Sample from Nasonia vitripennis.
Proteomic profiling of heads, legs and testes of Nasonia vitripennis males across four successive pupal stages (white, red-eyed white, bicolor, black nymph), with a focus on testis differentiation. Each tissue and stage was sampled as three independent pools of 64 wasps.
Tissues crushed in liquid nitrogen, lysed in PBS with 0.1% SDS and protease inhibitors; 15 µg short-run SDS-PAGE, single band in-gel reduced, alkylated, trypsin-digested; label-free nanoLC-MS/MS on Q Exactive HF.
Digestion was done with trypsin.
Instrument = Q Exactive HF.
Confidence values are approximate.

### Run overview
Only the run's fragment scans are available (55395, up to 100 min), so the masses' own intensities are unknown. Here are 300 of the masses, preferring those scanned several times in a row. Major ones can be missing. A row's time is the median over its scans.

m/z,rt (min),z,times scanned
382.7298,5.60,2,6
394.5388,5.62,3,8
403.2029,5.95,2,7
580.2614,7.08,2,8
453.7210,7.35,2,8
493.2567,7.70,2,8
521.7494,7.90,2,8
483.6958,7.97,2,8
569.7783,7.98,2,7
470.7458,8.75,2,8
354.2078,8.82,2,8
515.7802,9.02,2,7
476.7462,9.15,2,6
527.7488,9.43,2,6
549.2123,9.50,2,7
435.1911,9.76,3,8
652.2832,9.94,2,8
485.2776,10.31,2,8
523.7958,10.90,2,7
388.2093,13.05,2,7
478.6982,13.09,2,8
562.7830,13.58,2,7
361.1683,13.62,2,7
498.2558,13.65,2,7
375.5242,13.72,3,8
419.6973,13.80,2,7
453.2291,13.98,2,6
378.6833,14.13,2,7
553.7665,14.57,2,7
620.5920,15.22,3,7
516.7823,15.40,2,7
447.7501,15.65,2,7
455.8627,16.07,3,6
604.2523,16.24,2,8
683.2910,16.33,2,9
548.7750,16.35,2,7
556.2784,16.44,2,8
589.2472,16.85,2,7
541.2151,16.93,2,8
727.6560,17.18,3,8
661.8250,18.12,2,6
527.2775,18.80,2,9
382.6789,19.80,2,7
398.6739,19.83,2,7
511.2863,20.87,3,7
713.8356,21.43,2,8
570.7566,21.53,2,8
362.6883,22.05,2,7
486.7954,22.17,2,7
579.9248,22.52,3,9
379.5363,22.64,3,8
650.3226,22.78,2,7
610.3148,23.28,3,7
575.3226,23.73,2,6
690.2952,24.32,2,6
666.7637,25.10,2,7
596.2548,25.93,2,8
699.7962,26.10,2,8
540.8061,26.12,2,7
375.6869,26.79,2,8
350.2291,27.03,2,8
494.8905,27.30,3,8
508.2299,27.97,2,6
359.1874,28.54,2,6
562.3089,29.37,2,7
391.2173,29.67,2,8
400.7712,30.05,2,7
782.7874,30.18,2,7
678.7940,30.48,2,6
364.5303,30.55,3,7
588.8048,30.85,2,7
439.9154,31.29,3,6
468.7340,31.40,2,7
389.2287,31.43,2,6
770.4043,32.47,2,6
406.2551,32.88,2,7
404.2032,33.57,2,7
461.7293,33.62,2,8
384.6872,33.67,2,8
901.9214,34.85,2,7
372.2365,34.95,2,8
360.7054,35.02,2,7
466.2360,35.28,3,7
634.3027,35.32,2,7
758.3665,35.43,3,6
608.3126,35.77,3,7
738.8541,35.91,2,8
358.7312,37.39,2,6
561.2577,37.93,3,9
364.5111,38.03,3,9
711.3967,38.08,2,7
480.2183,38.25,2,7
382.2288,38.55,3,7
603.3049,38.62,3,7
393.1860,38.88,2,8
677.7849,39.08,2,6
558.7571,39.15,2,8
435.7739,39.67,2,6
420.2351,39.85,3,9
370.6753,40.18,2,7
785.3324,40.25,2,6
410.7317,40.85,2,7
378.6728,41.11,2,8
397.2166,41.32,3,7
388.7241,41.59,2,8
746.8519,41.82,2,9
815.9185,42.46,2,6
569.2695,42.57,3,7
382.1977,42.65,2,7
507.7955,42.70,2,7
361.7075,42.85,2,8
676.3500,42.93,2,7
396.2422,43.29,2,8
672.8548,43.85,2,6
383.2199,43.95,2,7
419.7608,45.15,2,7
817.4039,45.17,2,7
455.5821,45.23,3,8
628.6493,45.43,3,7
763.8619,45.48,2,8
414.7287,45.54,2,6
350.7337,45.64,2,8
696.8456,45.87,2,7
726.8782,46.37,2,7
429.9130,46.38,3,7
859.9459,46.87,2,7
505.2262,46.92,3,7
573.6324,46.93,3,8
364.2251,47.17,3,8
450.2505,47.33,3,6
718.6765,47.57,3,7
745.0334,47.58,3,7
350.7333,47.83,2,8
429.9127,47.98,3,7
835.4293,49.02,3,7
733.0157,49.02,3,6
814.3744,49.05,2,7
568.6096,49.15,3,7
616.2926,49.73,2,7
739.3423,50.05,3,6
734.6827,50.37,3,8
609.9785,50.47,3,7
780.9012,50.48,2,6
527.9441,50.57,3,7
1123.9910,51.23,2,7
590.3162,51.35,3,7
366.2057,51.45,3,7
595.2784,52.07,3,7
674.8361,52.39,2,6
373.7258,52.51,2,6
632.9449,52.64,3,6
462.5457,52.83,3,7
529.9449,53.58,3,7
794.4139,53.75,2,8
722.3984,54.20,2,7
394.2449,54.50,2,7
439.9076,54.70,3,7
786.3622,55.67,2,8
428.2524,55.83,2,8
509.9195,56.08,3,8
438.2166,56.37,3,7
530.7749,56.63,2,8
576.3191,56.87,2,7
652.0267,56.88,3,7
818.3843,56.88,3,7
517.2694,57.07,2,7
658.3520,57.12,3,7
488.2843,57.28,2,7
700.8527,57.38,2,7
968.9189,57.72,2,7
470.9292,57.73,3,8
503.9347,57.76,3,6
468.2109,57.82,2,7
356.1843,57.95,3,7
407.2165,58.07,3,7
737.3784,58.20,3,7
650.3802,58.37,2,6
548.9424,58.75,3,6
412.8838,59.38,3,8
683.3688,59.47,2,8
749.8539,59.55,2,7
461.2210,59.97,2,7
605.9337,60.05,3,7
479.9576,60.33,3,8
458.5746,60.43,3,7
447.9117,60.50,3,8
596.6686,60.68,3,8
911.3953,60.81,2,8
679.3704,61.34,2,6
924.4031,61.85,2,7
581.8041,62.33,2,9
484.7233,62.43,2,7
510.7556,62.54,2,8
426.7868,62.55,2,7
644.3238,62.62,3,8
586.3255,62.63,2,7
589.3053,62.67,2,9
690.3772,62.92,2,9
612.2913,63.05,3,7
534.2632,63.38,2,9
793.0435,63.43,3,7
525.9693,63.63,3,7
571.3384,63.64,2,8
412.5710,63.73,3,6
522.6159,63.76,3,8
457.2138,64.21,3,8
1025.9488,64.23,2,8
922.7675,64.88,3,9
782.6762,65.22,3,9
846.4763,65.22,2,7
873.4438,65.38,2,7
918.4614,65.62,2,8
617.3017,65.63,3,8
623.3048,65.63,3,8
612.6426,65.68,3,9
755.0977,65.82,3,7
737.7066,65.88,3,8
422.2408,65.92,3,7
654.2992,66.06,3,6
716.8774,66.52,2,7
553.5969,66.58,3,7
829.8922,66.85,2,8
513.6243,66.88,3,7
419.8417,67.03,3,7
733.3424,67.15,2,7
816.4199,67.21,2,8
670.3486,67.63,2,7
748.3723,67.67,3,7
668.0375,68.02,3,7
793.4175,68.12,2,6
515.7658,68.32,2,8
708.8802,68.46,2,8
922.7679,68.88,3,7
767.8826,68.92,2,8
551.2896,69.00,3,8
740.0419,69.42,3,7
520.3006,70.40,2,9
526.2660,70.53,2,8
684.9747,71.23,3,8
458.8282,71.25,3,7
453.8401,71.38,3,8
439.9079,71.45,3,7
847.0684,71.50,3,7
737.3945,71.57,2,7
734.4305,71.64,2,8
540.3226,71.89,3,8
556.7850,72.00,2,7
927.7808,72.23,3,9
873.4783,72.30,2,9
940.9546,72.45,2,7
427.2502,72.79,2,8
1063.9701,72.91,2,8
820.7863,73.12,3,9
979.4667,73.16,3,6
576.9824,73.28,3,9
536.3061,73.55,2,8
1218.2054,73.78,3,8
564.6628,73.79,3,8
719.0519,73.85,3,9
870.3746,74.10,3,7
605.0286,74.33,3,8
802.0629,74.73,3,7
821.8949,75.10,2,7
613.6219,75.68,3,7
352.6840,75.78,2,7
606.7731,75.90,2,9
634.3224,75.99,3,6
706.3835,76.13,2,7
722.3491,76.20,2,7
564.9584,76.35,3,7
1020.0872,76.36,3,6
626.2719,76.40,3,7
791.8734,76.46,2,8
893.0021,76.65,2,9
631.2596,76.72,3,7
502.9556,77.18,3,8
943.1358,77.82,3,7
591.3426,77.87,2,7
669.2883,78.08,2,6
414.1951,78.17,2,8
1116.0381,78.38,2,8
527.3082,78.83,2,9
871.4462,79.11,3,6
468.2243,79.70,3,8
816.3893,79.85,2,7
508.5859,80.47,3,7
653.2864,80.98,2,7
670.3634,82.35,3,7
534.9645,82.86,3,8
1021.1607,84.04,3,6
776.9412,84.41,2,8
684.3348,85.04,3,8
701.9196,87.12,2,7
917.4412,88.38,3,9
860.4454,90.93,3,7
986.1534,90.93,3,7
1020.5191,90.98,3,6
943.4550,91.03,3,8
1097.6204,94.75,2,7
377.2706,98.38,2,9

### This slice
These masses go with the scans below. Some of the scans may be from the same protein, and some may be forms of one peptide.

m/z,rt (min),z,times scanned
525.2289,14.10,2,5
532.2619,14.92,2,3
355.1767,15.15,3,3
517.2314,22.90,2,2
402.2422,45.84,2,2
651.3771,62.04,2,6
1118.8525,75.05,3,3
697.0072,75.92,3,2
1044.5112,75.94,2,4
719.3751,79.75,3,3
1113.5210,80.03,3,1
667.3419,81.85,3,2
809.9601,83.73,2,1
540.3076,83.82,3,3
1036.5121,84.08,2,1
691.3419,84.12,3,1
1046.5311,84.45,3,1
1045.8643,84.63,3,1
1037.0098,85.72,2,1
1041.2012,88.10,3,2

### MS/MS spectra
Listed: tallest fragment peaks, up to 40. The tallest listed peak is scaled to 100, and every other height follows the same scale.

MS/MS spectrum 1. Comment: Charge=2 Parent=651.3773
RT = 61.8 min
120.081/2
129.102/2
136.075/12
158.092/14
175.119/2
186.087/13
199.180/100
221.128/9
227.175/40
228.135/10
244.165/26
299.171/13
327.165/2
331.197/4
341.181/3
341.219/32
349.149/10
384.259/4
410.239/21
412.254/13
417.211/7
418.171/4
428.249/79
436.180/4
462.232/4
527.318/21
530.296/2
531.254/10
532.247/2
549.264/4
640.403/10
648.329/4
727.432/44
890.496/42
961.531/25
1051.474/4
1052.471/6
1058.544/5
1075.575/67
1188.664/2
Peptide: IINAYSIVPSPK (prob. 0.99)
Protein: Tubulin beta chain (100113958, A0A7M7LMH5)
Fragment annotation: {"199.180": "a2", "428.249": "y4", "1075.575": "y10", "727.432": "y7", "890.496": "y8", "227.175": "b2", "341.219": "b3", "244.165": "y2", "961.531": "y9", "410.239": "y4-H2O", "527.318": "y5", "158.092": "internal-NA-CO", "412.254": "b4", "186.087": "internal-NA", "299.171": "internal-INA", "136.075": "Imm-Y", "228.135": "internal-IN", "349.149": "internal-NAY", "640.403": "y6", "1058.544": "y10-NH3", "331.197": "y3", "436.180": "internal-NAYS", "384.259": "a4", "462.232": "internal-INAY", "129.102": "y1-H2O", "1188.664": "y11"}

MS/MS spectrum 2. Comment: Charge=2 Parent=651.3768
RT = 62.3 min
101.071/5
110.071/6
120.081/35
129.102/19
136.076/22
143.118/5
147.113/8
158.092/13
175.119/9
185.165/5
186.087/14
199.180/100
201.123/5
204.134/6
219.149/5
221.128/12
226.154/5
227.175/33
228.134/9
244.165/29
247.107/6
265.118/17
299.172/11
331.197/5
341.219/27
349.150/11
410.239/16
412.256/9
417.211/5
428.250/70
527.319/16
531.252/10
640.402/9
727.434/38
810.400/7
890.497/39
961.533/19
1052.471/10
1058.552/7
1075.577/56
The same precursor as scan 1. The peaks in common include scan 1's y3, y4, y5, y6, y7, y8, y9 and y10.
Peptide: IINAYSIVPSPK (prob. 0.99)
Protein: Tubulin beta chain (100113958, A0A7M7LMH5)
Fragment annotation: {"199.180": "a2", "428.250": "y4", "1075.577": "y10", "890.497": "y8", "727.434": "y7", "227.175": "b2", "244.165": "y2", "341.219": "b3", "136.076": "Imm-Y", "129.102": "y1-H2O", "961.533": "y9", "527.319": "y5", "410.239": "y4-H2O", "186.087": "internal-NA", "158.092": "internal-NA-CO", "299.172": "internal-INA", "349.150": "internal-NAY", "412.256": "b4", "228.134": "internal-IN", "640.402": "y6", "147.113": "y1", "1058.552": "y10-NH3", "331.197": "y3", "201.123": "internal-SI", "226.154": "y2-H2O"}

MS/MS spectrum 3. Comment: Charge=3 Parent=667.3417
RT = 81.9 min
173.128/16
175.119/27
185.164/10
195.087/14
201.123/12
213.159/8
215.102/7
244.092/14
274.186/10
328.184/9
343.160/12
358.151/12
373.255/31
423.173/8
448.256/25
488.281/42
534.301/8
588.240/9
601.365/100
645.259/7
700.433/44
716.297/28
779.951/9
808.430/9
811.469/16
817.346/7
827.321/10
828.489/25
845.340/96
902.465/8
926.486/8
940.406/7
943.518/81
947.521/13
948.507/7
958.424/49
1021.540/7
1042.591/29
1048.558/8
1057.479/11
Peptide: GHYTEGAEIVDQVLDVVR (prob. 0.99)
Protein: Tubulin beta chain (100113958, A0A7M7LMH5)
Fragment annotation: {"601.365": "y5", "845.340": "b8", "943.518": "y8", "958.424": "b9", "700.433": "y6", "488.281": "y4", "373.255": "y3", "1042.591": "y9", "716.297": "b7", "175.119": "y1", "828.489": "y7", "811.469": "y7-NH3", "244.092": "internal-DQ", "195.087": "b2", "358.151": "b3", "343.160": "internal-VDQ", "274.186": "y2", "185.164": "internal-IV-CO", "588.240": "b5", "328.184": "internal-IVD", "423.173": "b8++", "213.159": "internal-IV", "926.486": "y8-NH3", "817.346": "a8", "215.102": "internal-VD", "940.406": "b9-H2O", "645.259": "b6"}

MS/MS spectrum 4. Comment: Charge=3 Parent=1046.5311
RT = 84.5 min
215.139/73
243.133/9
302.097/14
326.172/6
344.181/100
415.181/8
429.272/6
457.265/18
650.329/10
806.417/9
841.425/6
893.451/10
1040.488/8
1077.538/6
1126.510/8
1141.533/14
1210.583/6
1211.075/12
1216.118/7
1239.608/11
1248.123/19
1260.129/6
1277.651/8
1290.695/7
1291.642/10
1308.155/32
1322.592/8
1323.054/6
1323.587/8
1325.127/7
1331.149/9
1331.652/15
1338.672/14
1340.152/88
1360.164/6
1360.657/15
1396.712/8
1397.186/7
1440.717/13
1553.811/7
Peptide: TLELPSPTYTDLNHLVSLTM(+15.99)SGVTTC(+57.02)LR with an M+2 precursor (prob. 0.90)
Protein: Tubulin beta chain (100113958, A0A7M7LMH5)
Fragment annotation: {"344.181": "b3", "1340.152": "y24++", "215.139": "b2", "1308.155": "y24-CH4SO++", "1248.123": "y22++", "457.265": "b4", "1331.652": "y24-H2O++ 13C", "1141.533": "y10", "1440.717": "y13", "1239.608": "y22-NH3++", "1291.642": "y23++", "893.451": "y8", "650.329": "y5", "806.417": "y7", "243.133": "internal-LE", "1331.149": "y24-H2O++", "1040.488": "y9", "1277.651": "y12-CH4SO", "1396.712": "y25++", "1216.118": "y22-CH4SO++", "1553.811": "y14", "1077.538": "y10-CH4SO", "429.272": "a4", "326.172": "b3-H2O"}

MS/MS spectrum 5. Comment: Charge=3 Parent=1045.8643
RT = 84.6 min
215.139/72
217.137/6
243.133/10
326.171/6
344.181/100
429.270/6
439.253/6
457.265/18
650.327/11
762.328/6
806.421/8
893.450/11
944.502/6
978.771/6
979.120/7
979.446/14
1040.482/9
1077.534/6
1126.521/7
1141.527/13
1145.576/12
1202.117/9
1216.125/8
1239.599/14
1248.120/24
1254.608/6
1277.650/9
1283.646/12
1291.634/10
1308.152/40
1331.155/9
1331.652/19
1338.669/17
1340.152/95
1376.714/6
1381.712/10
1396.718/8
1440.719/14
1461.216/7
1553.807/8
Peptide: TLELPSPTYTDLNHLVSLTM(+15.99)SGVTTC(+57.02)LR (prob. 0.99)
Protein: Tubulin beta chain (100113958, A0A7M7LMH5)
Fragment annotation: {"344.181": "b3", "1340.152": "y24++", "215.139": "b2", "1308.152": "y24-CH4SO++", "1248.120": "y22++", "1331.652": "b12", "457.265": "b4", "1239.599": "y22-NH3++", "1440.719": "y13", "1141.527": "y10", "650.327": "y5", "893.450": "y8", "243.133": "internal-LE", "1291.634": "y23++", "1040.482": "y9", "1277.650": "y12-CH4SO", "1331.155": "y24-H2O++", "1396.718": "y25++", "806.421": "y7", "1553.807": "y14", "1461.216": "y26++", "1376.714": "y13-CH4SO", "429.270": "a4", "326.171": "b3-H2O", "1077.534": "y10-CH4SO", "439.253": "b4-H2O", "1254.608": "y11"}

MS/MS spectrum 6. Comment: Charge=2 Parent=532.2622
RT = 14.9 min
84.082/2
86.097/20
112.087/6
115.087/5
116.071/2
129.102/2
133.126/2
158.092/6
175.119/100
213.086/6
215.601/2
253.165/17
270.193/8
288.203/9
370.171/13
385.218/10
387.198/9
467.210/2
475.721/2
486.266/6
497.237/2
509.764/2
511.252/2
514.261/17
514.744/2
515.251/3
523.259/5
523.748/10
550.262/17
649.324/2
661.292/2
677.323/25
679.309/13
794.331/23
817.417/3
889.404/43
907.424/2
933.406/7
Peptide: IRDEYPDR (prob. 0.99)
Protein: Tubulin beta chain (100113958, A0A7M7LMH5)
Fragment annotation: {"175.119": "y1", "889.404": "b7", "677.323": "b5", "794.331": "y6", "86.097": "Imm-L/I", "514.261": "b4", "550.262": "y4", "253.165": "b2-NH3", "370.171": "y3-NH3", "679.309": "y5", "385.218": "b3", "523.748": "precursor-NH3++", "387.198": "y3", "270.193": "b2", "933.406": "y7-NH3", "158.092": "y1-NH3", "112.087": "Imm-R-NH3", "213.086": "internal-PD", "486.266": "a4", "523.259": "precursor-H2O++", "475.721": "y7++", "467.210": "y7-NH3++", "661.292": "y5-H2O", "497.237": "b4-NH3"}

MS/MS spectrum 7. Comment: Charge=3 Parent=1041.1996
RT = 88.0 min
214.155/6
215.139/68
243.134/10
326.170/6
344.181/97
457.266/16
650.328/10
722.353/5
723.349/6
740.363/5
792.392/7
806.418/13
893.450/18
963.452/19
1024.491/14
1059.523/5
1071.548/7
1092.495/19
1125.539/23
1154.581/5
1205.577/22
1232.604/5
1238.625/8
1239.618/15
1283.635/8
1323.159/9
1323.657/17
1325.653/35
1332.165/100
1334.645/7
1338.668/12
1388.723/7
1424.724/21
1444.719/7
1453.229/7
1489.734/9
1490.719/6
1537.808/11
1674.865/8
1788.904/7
Peptide: TLELPSPTYTDLNHLVSLTMSGVTTC(+57.02)LR with an M+2 precursor (prob. 0.99)
Protein: Tubulin beta chain (100113958, A0A7M7LMH5)
Fragment annotation: {"1332.165": "y24++", "344.181": "b3", "215.139": "b2", "1325.653": "y12", "1125.539": "y10", "1424.724": "y13", "893.450": "y8", "1323.657": "y24-NH3++", "457.266": "b4", "1239.618": "y11 13C", "1024.491": "y9", "806.418": "y7", "1537.808": "y14", "650.328": "y5", "243.134": "internal-LE", "1323.159": "y24-H2O++", "1283.635": "y23++", "1238.625": "y11", "1674.865": "y15", "1453.229": "y26++", "1788.904": "y16", "1444.719": "y26-NH3++", "326.170": "b3-H2O"}

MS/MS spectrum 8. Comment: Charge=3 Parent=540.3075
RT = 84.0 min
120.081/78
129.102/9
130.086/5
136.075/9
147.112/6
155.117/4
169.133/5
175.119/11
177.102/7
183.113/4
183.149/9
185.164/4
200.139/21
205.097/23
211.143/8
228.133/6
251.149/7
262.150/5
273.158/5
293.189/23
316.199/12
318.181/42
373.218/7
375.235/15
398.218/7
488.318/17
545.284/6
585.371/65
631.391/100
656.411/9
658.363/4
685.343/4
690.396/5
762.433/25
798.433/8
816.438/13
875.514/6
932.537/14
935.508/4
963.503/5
Peptide: LHFFLTGFAPLISR (prob. 0.99)
Protein: Tubulin beta chain (100113958, A0A7M7LMH5)
Fragment annotation: {"120.081": "Imm-F", "585.371": "y5", "293.189": "y5++", "205.097": "internal-GF", "488.318": "y4", "375.235": "y3", "816.438": "b7", "175.119": "y1", "656.411": "y6", "183.149": "internal-PL-CO", "798.433": "b7-H2O", "211.143": "internal-PL", "177.102": "internal-GF-CO", "251.149": "b2", "398.218": "b3", "545.284": "b4", "963.503": "b8", "262.150": "y2", "935.508": "a8", "658.363": "b5"}

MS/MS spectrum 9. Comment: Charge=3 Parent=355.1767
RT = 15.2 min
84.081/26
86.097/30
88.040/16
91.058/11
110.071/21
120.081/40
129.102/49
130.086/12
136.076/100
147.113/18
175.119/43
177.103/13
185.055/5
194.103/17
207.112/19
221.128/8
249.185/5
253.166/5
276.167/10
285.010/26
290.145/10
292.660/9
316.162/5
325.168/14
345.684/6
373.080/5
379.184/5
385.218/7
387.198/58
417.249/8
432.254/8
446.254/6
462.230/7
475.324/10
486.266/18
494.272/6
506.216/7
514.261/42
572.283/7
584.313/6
The same neutral mass as scan 6, in a different charge state and at about the same time. Recurring here: scan 6's b3, b4, y1 and y3.
Peptide: IRDEYPDR (prob. 0.99)
Protein: Tubulin beta chain (100113958, A0A7M7LMH5)
Fragment annotation: {"136.076": "Imm-Y", "387.198": "y3", "175.119": "y1", "514.261": "b4", "86.097": "Imm-L/I", "486.266": "a4", "194.103": "y3++", "88.040": "Imm-D", "290.145": "y2", "385.218": "b3", "253.166": "b2-NH3"}

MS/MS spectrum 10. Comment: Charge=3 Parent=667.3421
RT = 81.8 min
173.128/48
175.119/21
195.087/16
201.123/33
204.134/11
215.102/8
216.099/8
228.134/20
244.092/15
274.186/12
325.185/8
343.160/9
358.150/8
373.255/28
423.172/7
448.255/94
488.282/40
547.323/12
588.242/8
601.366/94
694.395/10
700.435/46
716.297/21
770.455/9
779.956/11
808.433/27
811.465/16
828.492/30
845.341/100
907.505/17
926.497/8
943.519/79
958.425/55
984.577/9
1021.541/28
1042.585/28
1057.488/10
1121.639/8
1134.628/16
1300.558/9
Same precursor as scan 3 and at about the same time. The peaks in common include that scan's y2, y3, y4, y5, y6, y7, y8 and y9.
Peptide: GHYTEGAEIVDQVLDVVR (prob. 0.99)
Protein: Tubulin beta chain (100113958, A0A7M7LMH5)
Fragment annotation: {"845.341": "b8", "601.366": "y5", "943.519": "y8", "958.425": "b9", "700.435": "y6", "488.282": "y4", "828.492": "y7", "1042.585": "y9", "373.255": "y3", "175.119": "y1", "716.297": "b7", "228.134": "internal-QV", "811.465": "y7-NH3", "195.087": "b2", "244.092": "internal-DQ", "274.186": "y2", "1057.488": "b10", "343.160": "internal-VDQ", "358.150": "b3", "215.102": "internal-VD", "216.099": "internal-DQ-CO", "926.497": "y8-NH3", "588.242": "b5", "423.172": "b8++"}

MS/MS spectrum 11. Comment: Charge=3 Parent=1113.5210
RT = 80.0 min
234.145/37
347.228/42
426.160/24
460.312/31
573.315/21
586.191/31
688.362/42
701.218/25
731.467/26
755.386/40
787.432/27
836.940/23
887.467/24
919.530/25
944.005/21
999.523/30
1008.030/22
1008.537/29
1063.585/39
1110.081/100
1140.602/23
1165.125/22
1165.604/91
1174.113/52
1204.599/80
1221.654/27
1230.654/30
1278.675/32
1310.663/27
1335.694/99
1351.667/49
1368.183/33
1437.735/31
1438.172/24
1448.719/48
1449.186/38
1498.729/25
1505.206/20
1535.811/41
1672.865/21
Peptide: EAENC(+57.02)DC(+57.02)IQGFQLTHSLGGGTGSGMGTLLLSK (prob. 0.99)
Protein: Tubulin beta chain (100113958, A0A7M7LMH5)
Fragment annotation: {"1110.081": "y23++", "1335.694": "y15", "1165.604": "y24-NH3++", "1174.113": "y24++", "347.228": "y3", "1535.811": "y17", "1063.585": "y11", "234.145": "y2", "1368.183": "y27++", "1278.675": "y14", "586.191": "b5-H2O", "460.312": "y4", "1230.654": "y25++", "999.523": "y21-NH3++", "1008.537": "y21++ 13C", "1310.663": "y26++", "1221.654": "y13", "731.467": "y7", "919.530": "y9", "701.218": "b6-H2O", "887.467": "y19++", "426.160": "b4-H2O", "836.940": "y18++", "1008.030": "y21++", "944.005": "y20++", "1672.865": "y18", "1505.206": "y29++"}
Likely also present: IINADSDFFGNM(+15.99)VVDAANAVK (2+), giving y7 688.362, y8 787.432, y12 1204.599, y13 1351.667, y14 1498.729

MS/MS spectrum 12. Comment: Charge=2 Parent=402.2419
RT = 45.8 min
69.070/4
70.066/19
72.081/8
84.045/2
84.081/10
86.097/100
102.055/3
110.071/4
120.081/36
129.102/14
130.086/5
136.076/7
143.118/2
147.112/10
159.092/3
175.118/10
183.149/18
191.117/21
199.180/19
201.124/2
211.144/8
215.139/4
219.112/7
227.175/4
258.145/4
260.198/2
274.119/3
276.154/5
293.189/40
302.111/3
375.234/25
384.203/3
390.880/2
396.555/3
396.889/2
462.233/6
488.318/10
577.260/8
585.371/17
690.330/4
Peptide: FAPILSR (prob. 0.50); else FAPLISR (prob. 0.50)
Protein: Tubulin beta chain (100113958, A0A7M7LMH5)
Fragment annotation, assuming the first: {"86.097": "Imm-L/I", "293.189": "y5++", "120.081": "Imm-F", "375.234": "y3", "191.117": "a2", "70.066": "Imm-P", "199.180": "internal-IL-CO", "183.149": "internal-PI-CO", "585.371": "y5", "488.318": "y4", "175.118": "y1", "211.144": "internal-PI", "219.112": "b2", "227.175": "internal-IL", "201.124": "internal-LS"}

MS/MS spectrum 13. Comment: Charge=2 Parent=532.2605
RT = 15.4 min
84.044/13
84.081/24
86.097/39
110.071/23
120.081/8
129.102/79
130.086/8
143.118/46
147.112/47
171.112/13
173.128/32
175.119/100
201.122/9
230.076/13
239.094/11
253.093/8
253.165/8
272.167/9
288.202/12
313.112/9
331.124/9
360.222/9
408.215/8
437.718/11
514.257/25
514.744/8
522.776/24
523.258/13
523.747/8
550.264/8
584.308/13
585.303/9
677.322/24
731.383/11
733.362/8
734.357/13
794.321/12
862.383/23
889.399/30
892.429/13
Same precursor as scan 6. Recurring here: scan 6's b4, b5, b7, y1, y4 and y6.
Peptide: IRDEYPDR (prob. 0.95)
Protein: Tubulin beta chain (100113958, A0A7M7LMH5)
Fragment annotation: {"175.119": "y1", "86.097": "Imm-L/I", "889.399": "b7", "514.257": "b4", "677.322": "b5", "84.044": "Imm-E-H2O", "523.258": "precursor-H2O++", "794.321": "y6", "253.165": "b2-NH3", "550.264": "y4", "523.747": "precursor-NH3++"}
Likely also present: DNTFSHNVK (2+), giving y1 147.112, b2 230.076, b3 331.124, y3 360.222, y5 584.308, y6 731.383

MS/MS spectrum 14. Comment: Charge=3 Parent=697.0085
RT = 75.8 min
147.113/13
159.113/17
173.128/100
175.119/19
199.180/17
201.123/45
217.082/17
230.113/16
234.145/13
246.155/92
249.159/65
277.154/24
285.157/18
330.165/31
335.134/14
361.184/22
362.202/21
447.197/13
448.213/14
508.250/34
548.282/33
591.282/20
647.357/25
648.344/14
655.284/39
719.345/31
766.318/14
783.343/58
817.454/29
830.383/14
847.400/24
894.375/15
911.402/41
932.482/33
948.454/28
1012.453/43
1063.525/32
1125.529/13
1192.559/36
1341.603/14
Peptide: IYNGLSVSELTQQM(+15.99)FDAR with an M+1 precursor (prob. 0.99)
Protein: Tubulin beta chain (100113958, A0A7M7LMH5)
Fragment annotation: {"173.128": "internal-LS-CO", "246.155": "y2", "249.159": "a2", "783.343": "y6", "201.123": "internal-LS", "1012.453": "y8", "911.402": "y7", "655.284": "y5", "508.250": "y4", "330.165": "internal-SEL", "719.345": "y6-CH4SO", "948.454": "y8-CH4SO", "277.154": "b2", "847.400": "y7-CH4SO", "361.184": "y3", "175.119": "y1", "285.157": "internal-NGL", "217.082": "internal-SE", "230.113": "internal-TQ", "894.375": "y7-NH3", "1341.603": "y11", "448.213": "b4", "335.134": "internal-YNG", "766.318": "y6-NH3", "447.197": "y7-H2O++", "1125.529": "y9"}

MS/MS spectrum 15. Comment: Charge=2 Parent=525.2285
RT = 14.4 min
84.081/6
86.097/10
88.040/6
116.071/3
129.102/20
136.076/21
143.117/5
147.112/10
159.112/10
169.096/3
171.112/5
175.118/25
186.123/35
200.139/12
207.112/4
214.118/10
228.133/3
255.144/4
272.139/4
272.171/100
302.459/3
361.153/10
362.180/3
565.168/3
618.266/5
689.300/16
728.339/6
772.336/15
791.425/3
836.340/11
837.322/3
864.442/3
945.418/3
Peptide: NVM(+15.99)AAC(+57.02)DPR (prob. 0.99)
Protein: Tubulin beta chain (100113958, A0A7M7LMH5)
Fragment annotation: {"272.171": "y2", "186.123": "a2", "175.118": "y1", "689.300": "y6", "772.336": "y7-CH4SO", "836.340": "y7", "214.118": "b2", "361.153": "b3", "88.040": "Imm-D", "618.266": "y5", "255.144": "y2-NH3"}

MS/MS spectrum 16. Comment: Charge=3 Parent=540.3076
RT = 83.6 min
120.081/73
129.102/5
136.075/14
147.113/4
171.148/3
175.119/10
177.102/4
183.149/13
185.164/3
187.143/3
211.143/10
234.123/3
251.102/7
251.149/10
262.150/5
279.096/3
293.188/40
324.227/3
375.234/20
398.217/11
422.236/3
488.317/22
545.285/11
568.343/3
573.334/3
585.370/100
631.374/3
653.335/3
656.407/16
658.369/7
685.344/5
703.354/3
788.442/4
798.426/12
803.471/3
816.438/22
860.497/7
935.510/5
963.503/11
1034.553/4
The same precursor as scan 8 and at about the same time. Recurring here: that scan's b8, y1, y2, y3, y4, y5, y5++ and y6.
Peptide: LHFFLTGFAPLISR (prob. 0.99)
Protein: Tubulin beta chain (100113958, A0A7M7LMH5)
Fragment annotation: {"585.370": "y5", "120.081": "Imm-F", "293.188": "y5++", "816.438": "b7", "488.317": "y4", "375.234": "y3", "656.407": "y6", "183.149": "internal-PL-CO", "798.426": "b7-H2O", "963.503": "b8", "398.217": "b3", "545.285": "b4", "175.119": "y1", "211.143": "internal-PL", "251.149": "b2", "860.497": "y8", "658.369": "b5", "935.510": "a8", "262.150": "y2", "788.442": "a7", "568.343": "y5-NH3", "803.471": "y7", "324.227": "internal-PLI", "422.236": "y8-NH3++"}

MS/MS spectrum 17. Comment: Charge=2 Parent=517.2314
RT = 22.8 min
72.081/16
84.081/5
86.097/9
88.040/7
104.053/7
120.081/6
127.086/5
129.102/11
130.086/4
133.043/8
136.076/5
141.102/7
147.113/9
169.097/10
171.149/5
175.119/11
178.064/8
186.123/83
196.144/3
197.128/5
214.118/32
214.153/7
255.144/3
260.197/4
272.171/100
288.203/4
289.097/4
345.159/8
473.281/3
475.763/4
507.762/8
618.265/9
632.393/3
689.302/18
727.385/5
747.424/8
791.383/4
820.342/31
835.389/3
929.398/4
Compared with scan 15, this peptide measures about 15.99 Da lighter. Shared peaks include scan 15's b2, y1, y2, y5 and y6. Shifted by that mass: scan 15's b3 to 345.159, y7 to 820.342.
Peptide: NVMAAC(+57.02)DPR (prob. 0.99)
Protein: Tubulin beta chain (100113958, A0A7M7LMH5)
Fragment annotation: {"272.171": "y2", "186.123": "a2", "214.118": "b2", "820.342": "y7", "689.302": "y6", "72.081": "Imm-V", "175.119": "y1", "618.265": "y5", "345.159": "b3", "133.043": "Imm-C(cam)", "88.040": "Imm-D", "104.053": "Imm-M", "255.144": "y2-NH3"}

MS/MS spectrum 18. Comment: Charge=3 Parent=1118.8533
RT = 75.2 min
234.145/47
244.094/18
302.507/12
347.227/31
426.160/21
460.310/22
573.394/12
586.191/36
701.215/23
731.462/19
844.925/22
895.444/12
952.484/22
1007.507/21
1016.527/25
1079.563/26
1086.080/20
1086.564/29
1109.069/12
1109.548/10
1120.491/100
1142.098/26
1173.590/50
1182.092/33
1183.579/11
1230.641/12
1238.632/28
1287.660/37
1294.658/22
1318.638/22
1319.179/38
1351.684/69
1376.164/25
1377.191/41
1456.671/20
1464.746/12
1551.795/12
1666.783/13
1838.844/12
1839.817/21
Compared with scan 11, this peptide measures about 16.00 Da heavier. Recurring here: scan 11's y2, y3, y4 and y7. Moved by the same mass, divided by the ion's charge: that scan's y11 to 1079.563, y14 to 1294.658, y15 to 1351.684, y17 to 1551.795, y18++ to 844.925.
Peptide: EAENC(+57.02)DC(+57.02)IQGFQLTHSLGGGTGSGM(+15.99)GTLLLSK (prob. 0.99)
Protein: Tubulin beta chain (100113958, A0A7M7LMH5)
Fragment annotation: {"1351.684": "y15", "1173.590": "y24-NH3++", "234.145": "y2", "586.191": "b5-H2O", "1182.092": "y24++", "347.227": "y3", "1238.632": "y25++", "1079.563": "y11", "1376.164": "y27++", "701.215": "b6-H2O", "460.310": "y4", "1318.638": "y26++", "844.925": "y18++", "1294.658": "y14", "1007.507": "y21-NH3++", "426.160": "b4-H2O", "731.462": "y7", "1109.069": "y23-H2O++", "573.394": "y5", "1464.746": "y16", "1551.795": "y17", "895.444": "y19++", "1109.548": "y23-NH3++"}

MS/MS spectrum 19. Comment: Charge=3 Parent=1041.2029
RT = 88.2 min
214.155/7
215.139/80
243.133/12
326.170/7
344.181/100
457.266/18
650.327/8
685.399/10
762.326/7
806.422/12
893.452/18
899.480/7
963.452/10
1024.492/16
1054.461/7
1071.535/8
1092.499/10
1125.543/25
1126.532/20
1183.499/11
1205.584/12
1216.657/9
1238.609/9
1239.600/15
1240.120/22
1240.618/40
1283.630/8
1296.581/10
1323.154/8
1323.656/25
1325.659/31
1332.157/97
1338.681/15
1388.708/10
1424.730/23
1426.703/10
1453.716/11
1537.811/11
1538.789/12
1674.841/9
Peptide: TLELPSPTYTDLNHLVSLTMSGVTTC(+57.02)LR with an M+2 precursor (prob. 0.99)
Protein: Tubulin beta chain (100113958, A0A7M7LMH5)
Fragment annotation: {"344.181": "b3", "1332.157": "y24++", "215.139": "b2", "1240.618": "y22++ 13C", "1325.659": "y12", "1125.543": "y10", "1323.656": "y24-NH3++", "1424.730": "y13", "1240.120": "y22++", "893.452": "y8", "457.266": "b4", "1024.492": "y9", "806.422": "y7", "243.133": "internal-LE", "1537.811": "y14", "1388.708": "y25++", "1674.841": "y15", "1238.609": "y11", "650.327": "y5", "1323.154": "y24-H2O++", "1283.630": "y23++", "326.170": "b3-H2O"}

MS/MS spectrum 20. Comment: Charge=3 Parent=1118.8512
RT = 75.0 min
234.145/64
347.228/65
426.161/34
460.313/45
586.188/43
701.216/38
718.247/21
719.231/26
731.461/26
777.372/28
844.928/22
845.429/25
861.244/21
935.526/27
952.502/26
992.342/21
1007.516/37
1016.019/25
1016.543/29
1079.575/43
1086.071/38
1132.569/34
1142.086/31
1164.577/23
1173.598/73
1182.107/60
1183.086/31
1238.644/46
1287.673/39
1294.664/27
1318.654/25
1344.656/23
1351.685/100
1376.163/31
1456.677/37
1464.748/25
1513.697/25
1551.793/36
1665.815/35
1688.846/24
The same precursor as scan 18 and at about the same time. Recurring here: that scan's y15, y16, y17, y18++, y24++, y25++, y26++ and y27++.
Peptide: EAENC(+57.02)DC(+57.02)IQGFQLTHSLGGGTGSGM(+15.99)GTLLLSK (prob. 0.99)
Protein: Tubulin beta chain (100113958, A0A7M7LMH5)
Fragment annotation: {"1351.685": "y15", "1173.598": "y24-NH3++", "347.228": "y3", "234.145": "y2", "1182.107": "y24++", "1238.644": "y25++", "460.313": "y4", "586.188": "b5-H2O", "1079.575": "y11", "701.216": "b6-H2O", "1007.516": "y21-NH3++", "1551.793": "y17", "426.161": "b4-H2O", "1376.163": "y27++", "1294.664": "y14", "935.526": "y9", "731.461": "y7", "719.231": "b6", "1016.019": "y21++", "845.429": "y18++ 13C", "1464.748": "y16", "1318.654": "y26++", "1688.846": "y18", "844.928": "y18++", "992.342": "b8", "861.244": "b7-H2O"}

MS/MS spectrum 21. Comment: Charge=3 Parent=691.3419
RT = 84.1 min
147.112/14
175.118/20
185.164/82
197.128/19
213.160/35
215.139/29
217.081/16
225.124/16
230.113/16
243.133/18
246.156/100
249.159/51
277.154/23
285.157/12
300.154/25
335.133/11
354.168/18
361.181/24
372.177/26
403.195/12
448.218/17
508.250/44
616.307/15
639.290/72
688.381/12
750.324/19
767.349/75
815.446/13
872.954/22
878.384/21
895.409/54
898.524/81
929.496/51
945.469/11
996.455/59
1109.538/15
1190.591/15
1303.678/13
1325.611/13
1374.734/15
Peptide: IYNGLSVSELTQQMFDAR (prob. 0.99)
Protein: Tubulin beta chain (100113958, A0A7M7LMH5)
Fragment annotation: {"246.156": "y2", "767.349": "y6", "639.290": "y5", "996.455": "y8", "895.409": "y7", "249.159": "a2", "508.250": "y4", "215.139": "internal-LT", "361.181": "y3", "277.154": "b2", "878.384": "y7-NH3", "175.118": "y1", "750.324": "y6-NH3", "197.128": "internal-LT-H2O", "243.133": "internal-EL", "448.218": "b4", "225.124": "internal-EL-H2O", "217.081": "internal-SE", "230.113": "internal-TQ", "1109.538": "y9", "1325.611": "y11", "285.157": "internal-NGL", "945.469": "b9-H2O", "335.133": "internal-YNG"}

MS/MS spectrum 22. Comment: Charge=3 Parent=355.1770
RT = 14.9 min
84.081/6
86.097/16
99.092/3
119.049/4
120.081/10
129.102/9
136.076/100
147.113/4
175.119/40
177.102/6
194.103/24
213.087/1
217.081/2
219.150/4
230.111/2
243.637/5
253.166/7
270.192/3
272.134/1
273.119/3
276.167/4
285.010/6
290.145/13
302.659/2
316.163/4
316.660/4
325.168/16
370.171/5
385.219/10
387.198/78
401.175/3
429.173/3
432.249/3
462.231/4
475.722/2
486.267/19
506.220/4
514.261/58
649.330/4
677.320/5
Same neutral mass as scan 6, at another charge and at about the same time. Shared peaks include that scan's b2, b3, b4, b5, y1, y3 and y7++.
Peptide: IRDEYPDR (prob. 0.99)
Protein: Tubulin beta chain (100113958, A0A7M7LMH5)
Fragment annotation: {"136.076": "Imm-Y", "387.198": "y3", "514.261": "b4", "175.119": "y1", "194.103": "y3++", "486.267": "a4", "86.097": "Imm-L/I", "290.145": "y2", "385.219": "b3", "253.166": "b2-NH3", "677.320": "b5", "370.171": "y3-NH3", "649.330": "a5", "273.119": "y2-NH3", "270.192": "b2", "401.175": "internal-RDE", "475.722": "y7++", "213.087": "internal-PD", "272.134": "y2-H2O"}

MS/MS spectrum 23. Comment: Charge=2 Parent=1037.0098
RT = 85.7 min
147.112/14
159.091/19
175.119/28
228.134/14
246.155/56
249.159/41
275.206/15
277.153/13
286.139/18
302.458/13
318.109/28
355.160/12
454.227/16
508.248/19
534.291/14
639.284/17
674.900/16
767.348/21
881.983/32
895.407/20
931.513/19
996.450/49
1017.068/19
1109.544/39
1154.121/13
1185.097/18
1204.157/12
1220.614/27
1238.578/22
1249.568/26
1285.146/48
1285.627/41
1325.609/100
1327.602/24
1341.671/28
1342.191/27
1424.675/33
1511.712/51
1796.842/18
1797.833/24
Against scan 21, the neutral mass is about 1.00 Da heavier. Shared peaks include that scan's y2, y4, y5, y6, y7, y8, y9 and y11.
Peptide: IYN(+0.98)GLSVSELTQQMFDAR (prob. 0.60); else IYNGLSVSELTQQMFDAR with an M+1 precursor (prob. 0.30)
Protein: Tubulin beta chain (100113958, A0A7M7LMH5)
Fragment annotation, assuming the first: {"1325.609": "y11", "246.155": "y2", "1511.712": "y13", "996.450": "y8", "249.159": "a2", "1109.544": "y9", "1424.675": "y12", "175.119": "y1", "1797.833": "y16 13C", "1238.578": "y10", "767.348": "y6", "895.407": "y7", "508.248": "y4", "286.139": "internal-N(+0.98)GL", "1796.842": "y16", "639.284": "y5", "277.153": "b2"}

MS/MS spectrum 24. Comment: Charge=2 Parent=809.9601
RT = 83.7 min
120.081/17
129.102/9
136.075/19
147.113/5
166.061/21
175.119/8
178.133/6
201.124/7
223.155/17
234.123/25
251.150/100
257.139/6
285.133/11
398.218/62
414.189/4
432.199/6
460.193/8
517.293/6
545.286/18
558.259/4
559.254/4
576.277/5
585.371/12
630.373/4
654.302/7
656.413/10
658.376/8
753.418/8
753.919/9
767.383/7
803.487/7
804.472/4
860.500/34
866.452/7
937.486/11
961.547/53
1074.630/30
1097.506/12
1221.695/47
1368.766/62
The same neutral mass as scan 16, at another charge and at about the same time. Recurring here: scan 16's b2, b3, b4, b5, y1, y5, y6 and y8.
Peptide: LHFFLTGFAPLISR (prob. 0.99)
Protein: Tubulin beta chain (100113958, A0A7M7LMH5)
Fragment annotation: {"251.150": "b2", "1368.766": "y12", "398.218": "b3", "961.547": "y9", "1221.695": "y11", "860.500": "y8", "1074.630": "y10", "545.286": "b4", "223.155": "a2", "120.081": "Imm-F", "585.371": "y5", "285.133": "internal-HF", "656.413": "y6", "753.919": "y13++ 13C", "175.119": "y1", "753.418": "y13++", "658.376": "b5", "201.124": "internal-IS", "257.139": "internal-HF-CO", "517.293": "a4", "630.373": "a5"}
Likely also present: QGQYVPM(+15.99)AIEEQVAVIYC(+57.02)GVR (3+), giving b5 576.277, y5 654.302, y6 767.383, y7 866.452, y8 937.486

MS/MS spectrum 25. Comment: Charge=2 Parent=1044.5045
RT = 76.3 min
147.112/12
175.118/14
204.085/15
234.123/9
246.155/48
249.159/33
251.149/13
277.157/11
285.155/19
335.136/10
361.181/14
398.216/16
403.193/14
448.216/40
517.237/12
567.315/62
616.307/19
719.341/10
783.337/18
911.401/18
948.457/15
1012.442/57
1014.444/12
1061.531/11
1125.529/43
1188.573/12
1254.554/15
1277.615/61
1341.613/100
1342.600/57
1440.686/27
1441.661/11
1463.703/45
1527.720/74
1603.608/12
Relative to scan 21, this peptide measures about 15.99 Da heavier. Shared peaks include that scan's b2, b4, y1, y2 and y3. Moved by the same mass: that scan's y6 to 783.337, y7 to 911.401, y8 to 1012.442, y9 to 1125.529, y11 to 1341.613.
Peptide: IYNGLSVSELTQQM(+15.99)FDAR (prob. 0.99)
Protein: Tubulin beta chain (100113958, A0A7M7LMH5)
Fragment annotation: {"1341.613": "y11", "1527.720": "y13", "1277.615": "y11-CH4SO", "1012.442": "y8", "246.155": "y2", "1463.703": "y13-CH4SO", "1125.529": "y9", "448.216": "b4", "249.159": "a2", "1440.686": "y12", "285.155": "internal-NGL", "911.401": "y7", "783.337": "y6", "1254.554": "y10", "175.118": "y1", "361.181": "y3", "1061.531": "y9-CH4SO", "277.157": "b2", "719.341": "y6-CH4SO", "335.136": "internal-YNG"}

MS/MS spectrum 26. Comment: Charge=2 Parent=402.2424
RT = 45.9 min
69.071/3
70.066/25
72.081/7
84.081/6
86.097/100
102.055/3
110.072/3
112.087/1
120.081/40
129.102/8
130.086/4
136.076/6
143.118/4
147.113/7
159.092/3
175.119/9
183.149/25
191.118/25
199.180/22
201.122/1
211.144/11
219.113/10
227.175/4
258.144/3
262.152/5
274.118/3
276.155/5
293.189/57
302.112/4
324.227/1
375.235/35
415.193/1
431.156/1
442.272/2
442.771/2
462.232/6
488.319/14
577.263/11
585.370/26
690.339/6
Peptide: FAPILSR (prob. 0.50); else FAPLISR (prob. 0.50)
Protein: Tubulin beta chain (100113958, A0A7M7LMH5)
Fragment annotation, assuming the first: {"86.097": "Imm-L/I", "293.189": "y5++", "120.081": "Imm-F", "375.235": "y3", "585.370": "y5", "70.066": "Imm-P", "191.118": "a2", "183.149": "internal-PI-CO", "199.180": "internal-IL-CO", "488.319": "y4", "211.144": "internal-PI", "219.113": "b2", "175.119": "y1", "262.152": "y2", "227.175": "internal-IL", "201.122": "internal-LS", "324.227": "internal-PIL", "112.087": "Imm-R-NH3"}

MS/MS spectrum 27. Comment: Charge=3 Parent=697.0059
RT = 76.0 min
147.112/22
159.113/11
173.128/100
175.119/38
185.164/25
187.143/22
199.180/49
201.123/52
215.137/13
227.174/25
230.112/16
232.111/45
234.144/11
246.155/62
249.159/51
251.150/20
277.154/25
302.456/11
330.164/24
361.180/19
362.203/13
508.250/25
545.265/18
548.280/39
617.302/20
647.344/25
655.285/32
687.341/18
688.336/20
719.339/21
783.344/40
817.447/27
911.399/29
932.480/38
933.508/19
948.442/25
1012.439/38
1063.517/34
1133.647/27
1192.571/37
Peptide: IYN(+0.98)GLSVSELTQQM(+15.99)FDAR (prob. 0.45); else IYNGLSVSELTQQM(+15.99)FDAR with an M+1 precursor (prob. 0.45)
Protein: Tubulin beta chain (100113958, A0A7M7LMH5)
Fragment annotation, assuming the first: {"246.155": "y2", "249.159": "a2", "783.344": "y6", "175.119": "y1", "1012.439": "y8", "655.285": "y5", "911.399": "y7", "277.154": "b2", "508.250": "y4", "330.164": "internal-SEL", "361.180": "y3"}

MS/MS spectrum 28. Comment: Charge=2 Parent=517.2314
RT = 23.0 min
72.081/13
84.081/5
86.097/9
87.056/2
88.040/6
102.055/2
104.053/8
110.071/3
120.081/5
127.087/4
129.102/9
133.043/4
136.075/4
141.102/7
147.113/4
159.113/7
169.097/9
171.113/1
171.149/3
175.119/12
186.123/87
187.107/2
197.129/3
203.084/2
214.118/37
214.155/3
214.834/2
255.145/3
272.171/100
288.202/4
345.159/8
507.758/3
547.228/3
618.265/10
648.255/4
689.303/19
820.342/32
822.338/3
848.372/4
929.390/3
The same precursor as scan 17 and at about the same time. Recurring here: that scan's b2, b3, y1, y2, y5, y6 and y7.
Peptide: NVMAAC(+57.02)DPR (prob. 0.99)
Protein: Tubulin beta chain (100113958, A0A7M7LMH5)
Fragment annotation: {"272.171": "y2", "186.123": "a2", "214.118": "b2", "820.342": "y7", "689.303": "y6", "72.081": "Imm-V", "175.119": "y1", "618.265": "y5", "345.159": "b3", "104.053": "Imm-M", "88.040": "Imm-D", "133.043": "Imm-C(cam)", "255.145": "y2-NH3", "547.228": "y4", "203.084": "internal-MA", "87.056": "a1"}

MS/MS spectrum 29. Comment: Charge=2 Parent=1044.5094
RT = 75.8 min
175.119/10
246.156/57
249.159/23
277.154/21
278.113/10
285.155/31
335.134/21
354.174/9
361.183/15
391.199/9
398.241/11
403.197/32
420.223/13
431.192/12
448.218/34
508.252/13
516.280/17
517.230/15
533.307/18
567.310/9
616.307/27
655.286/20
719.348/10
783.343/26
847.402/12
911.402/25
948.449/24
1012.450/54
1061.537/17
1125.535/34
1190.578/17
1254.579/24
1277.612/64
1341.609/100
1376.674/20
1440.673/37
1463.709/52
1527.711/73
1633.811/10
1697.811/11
Same precursor as scan 25 and at about the same time. Recurring here: that scan's y6, y7, y8, y9, y10, y11, y12 and y13.
Peptide: IYNGLSVSELTQQM(+15.99)FDAR (prob. 0.99)
Protein: Tubulin beta chain (100113958, A0A7M7LMH5)
Fragment annotation: {"1341.609": "y11", "1527.711": "y13", "1277.612": "y11-CH4SO", "246.156": "y2", "1012.450": "y8", "1463.709": "y13-CH4SO", "1440.673": "y12", "448.218": "b4", "1125.535": "y9", "285.155": "internal-NGL", "783.343": "y6", "911.402": "y7", "1254.579": "y10", "948.449": "y8-CH4SO", "249.159": "a2", "277.154": "b2", "335.134": "internal-YNG", "1376.674": "y12-CH4SO", "655.286": "y5", "1190.578": "y10-CH4SO", "1061.537": "y9-CH4SO", "361.183": "y3", "508.252": "y4", "420.223": "a4", "847.402": "y7-CH4SO", "431.192": "b4-NH3", "1697.811": "y15", "719.348": "y6-CH4SO", "278.113": "internal-YN", "175.119": "y1", "1633.811": "y15-CH4SO", "391.199": "b3"}

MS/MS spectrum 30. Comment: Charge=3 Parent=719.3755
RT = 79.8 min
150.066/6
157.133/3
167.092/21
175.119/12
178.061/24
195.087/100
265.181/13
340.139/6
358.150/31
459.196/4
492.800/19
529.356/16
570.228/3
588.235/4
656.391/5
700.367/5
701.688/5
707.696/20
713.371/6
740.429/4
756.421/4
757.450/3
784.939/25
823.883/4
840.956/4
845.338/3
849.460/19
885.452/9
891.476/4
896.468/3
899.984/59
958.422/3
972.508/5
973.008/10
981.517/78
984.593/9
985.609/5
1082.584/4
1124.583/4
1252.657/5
Relative to scan 10, the neutral mass is about 156.10 Da heavier. Shared peaks include scan 10's b2, b3, b5, b8, b9 and y1. Moved by the same mass: that scan's y3 to 529.356 (y4 here), y7 to 984.593 (y8 here).
Peptide: GHYTEGAEIVDQVLDVVRR (prob. 0.99)
Protein: Tubulin beta chain (100113958, A0A7M7LMH5)
Fragment annotation: {"195.087": "b2", "981.517": "y17++", "899.984": "y16++", "358.150": "b3", "784.939": "y14++", "167.092": "a2", "849.460": "y15++", "492.800": "y8++", "529.356": "y4", "265.181": "y4++", "175.119": "y1", "973.008": "y17-NH3++", "984.593": "y8", "340.139": "b3-H2O", "713.371": "precursor-H2O+++", "656.391": "y11++", "972.508": "y17-H2O++", "700.367": "y18+++", "588.235": "b5", "891.476": "y16-NH3++", "1082.584": "y9-NH3", "459.196": "b4", "845.338": "b8", "570.228": "b5-H2O", "958.422": "b9"}

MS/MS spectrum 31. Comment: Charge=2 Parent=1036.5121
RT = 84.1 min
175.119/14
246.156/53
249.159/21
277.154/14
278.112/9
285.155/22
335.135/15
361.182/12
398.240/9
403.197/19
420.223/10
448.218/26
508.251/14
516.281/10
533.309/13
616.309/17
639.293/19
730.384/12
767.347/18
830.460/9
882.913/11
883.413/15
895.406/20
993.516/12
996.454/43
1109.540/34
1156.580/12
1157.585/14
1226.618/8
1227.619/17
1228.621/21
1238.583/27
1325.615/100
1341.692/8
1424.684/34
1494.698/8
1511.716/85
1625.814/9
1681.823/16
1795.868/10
Same neutral mass as scan 21, at another charge and at about the same time. The peaks in common include scan 21's y3, y4, y5, y6, y7, y8, y9 and y11.
Peptide: IYNGLSVSELTQQMFDAR (prob. 0.99)
Protein: Tubulin beta chain (100113958, A0A7M7LMH5)
Fragment annotation: {"1325.615": "y11", "1511.716": "y13", "246.156": "y2", "996.454": "y8", "1424.684": "y12", "1109.540": "y9", "1238.583": "y10", "448.218": "b4", "285.155": "internal-NGL", "249.159": "a2", "895.406": "y7", "639.293": "y5", "767.347": "y6", "1681.823": "y15", "335.135": "internal-YNG", "508.251": "y4", "175.119": "y1", "277.154": "b2", "361.182": "y3", "1795.868": "y16", "420.223": "a4", "278.112": "internal-YN", "1494.698": "y13-NH3"}

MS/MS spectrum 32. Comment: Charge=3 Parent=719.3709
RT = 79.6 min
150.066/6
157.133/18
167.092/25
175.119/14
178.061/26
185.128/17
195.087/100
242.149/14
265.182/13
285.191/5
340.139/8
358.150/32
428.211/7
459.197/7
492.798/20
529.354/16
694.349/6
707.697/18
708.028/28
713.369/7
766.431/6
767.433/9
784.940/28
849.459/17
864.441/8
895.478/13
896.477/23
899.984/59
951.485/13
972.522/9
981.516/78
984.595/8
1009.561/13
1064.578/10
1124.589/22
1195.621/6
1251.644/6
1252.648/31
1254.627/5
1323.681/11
The same precursor as scan 30 and at about the same time. Shared peaks include that scan's y4, y4++, y8, y8++, y14++, y15++, y16++ and y17++.
Peptide: GHYTEGAEIVDQVLDVVRR (prob. 0.90)
Protein: Tubulin beta chain (100113958, A0A7M7LMH5)
Fragment annotation: {"195.087": "b2", "981.516": "y17++", "899.984": "y16++", "358.150": "b3", "784.940": "y14++", "167.092": "a2", "492.798": "y8++", "849.459": "y15++", "529.354": "y4", "175.119": "y1", "265.182": "y4++", "984.595": "y8", "340.139": "b3-H2O", "713.369": "precursor-H2O+++", "459.197": "b4"}
Likely also present: LAGADIETYLLEK (2+), giving b2 185.128, b3 242.149, b5 428.211, y6 766.431, y7 895.478, y11 1251.644

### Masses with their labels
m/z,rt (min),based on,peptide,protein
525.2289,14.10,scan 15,NVM(+15.99)AAC(+57.02)DPR,Tubulin beta chain (A0A7M7LMH5)
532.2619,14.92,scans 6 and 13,IRDEYPDR,Tubulin beta chain (A0A7M7LMH5)
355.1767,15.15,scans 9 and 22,IRDEYPDR,Tubulin beta chain (A0A7M7LMH5)
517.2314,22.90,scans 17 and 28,NVMAAC(+57.02)DPR,Tubulin beta chain (A0A7M7LMH5)
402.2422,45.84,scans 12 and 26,FAPILSR (I or L uncertain),Tubulin beta chain (A0A7M7LMH5)
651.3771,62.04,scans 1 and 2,IINAYSIVPSPK,Tubulin beta chain (A0A7M7LMH5)
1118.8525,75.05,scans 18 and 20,EAENC(+57.02)DC(+57.02)IQGFQLTHSLGGGTGSGM(+15.99)GTLLLSK,Tubulin beta chain (A0A7M7LMH5)
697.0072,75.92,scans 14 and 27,IYNGLSVSELTQQM(+15.99)FDAR with an M+1 precursor,Tubulin beta chain (A0A7M7LMH5)
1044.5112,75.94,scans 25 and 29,IYNGLSVSELTQQM(+15.99)FDAR,Tubulin beta chain (A0A7M7LMH5)
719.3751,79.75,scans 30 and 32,GHYTEGAEIVDQVLDVVRR,Tubulin beta chain (A0A7M7LMH5)
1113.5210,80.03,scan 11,EAENC(+57.02)DC(+57.02)IQGFQLTHSLGGGTGSGMGTLLLSK,Tubulin beta chain (A0A7M7LMH5)
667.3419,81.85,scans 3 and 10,GHYTEGAEIVDQVLDVVR,Tubulin beta chain (A0A7M7LMH5)
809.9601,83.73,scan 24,LHFFLTGFAPLISR,Tubulin beta chain (A0A7M7LMH5)
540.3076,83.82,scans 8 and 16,LHFFLTGFAPLISR,Tubulin beta chain (A0A7M7LMH5)
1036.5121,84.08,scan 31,IYNGLSVSELTQQMFDAR,Tubulin beta chain (A0A7M7LMH5)
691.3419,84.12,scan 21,IYNGLSVSELTQQMFDAR,Tubulin beta chain (A0A7M7LMH5)
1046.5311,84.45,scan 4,TLELPSPTYTDLNHLVSLTM(+15.99)SGVTTC(+57.02)LR with an M+2 precursor,Tubulin beta chain (A0A7M7LMH5)
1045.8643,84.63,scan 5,TLELPSPTYTDLNHLVSLTM(+15.99)SGVTTC(+57.02)LR,Tubulin beta chain (A0A7M7LMH5)
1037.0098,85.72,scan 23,IYN(+0.98)GLSVSELTQQMFDAR (uncertain),Tubulin beta chain (A0A7M7LMH5)
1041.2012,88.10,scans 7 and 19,TLELPSPTYTDLNHLVSLTMSGVTTC(+57.02)LR with an M+2 precursor,Tubulin beta chain (A0A7M7LMH5)

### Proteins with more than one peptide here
- Scans 1, 2, 3, 4, 5, 6, 7, 8, 9, 10, 11, 12, 13, 14, 15, 16, 17, 18, 19, 20, 21, 22, 23, 24, 25, 26, 27, 28, 29, 30, 31 and 32: 10 peptides of Tubulin beta chain (100113958, A0A7M7LMH5). These scans cover residues 104-174, 214-241, 263-276 and 280-306 of its 448 residues.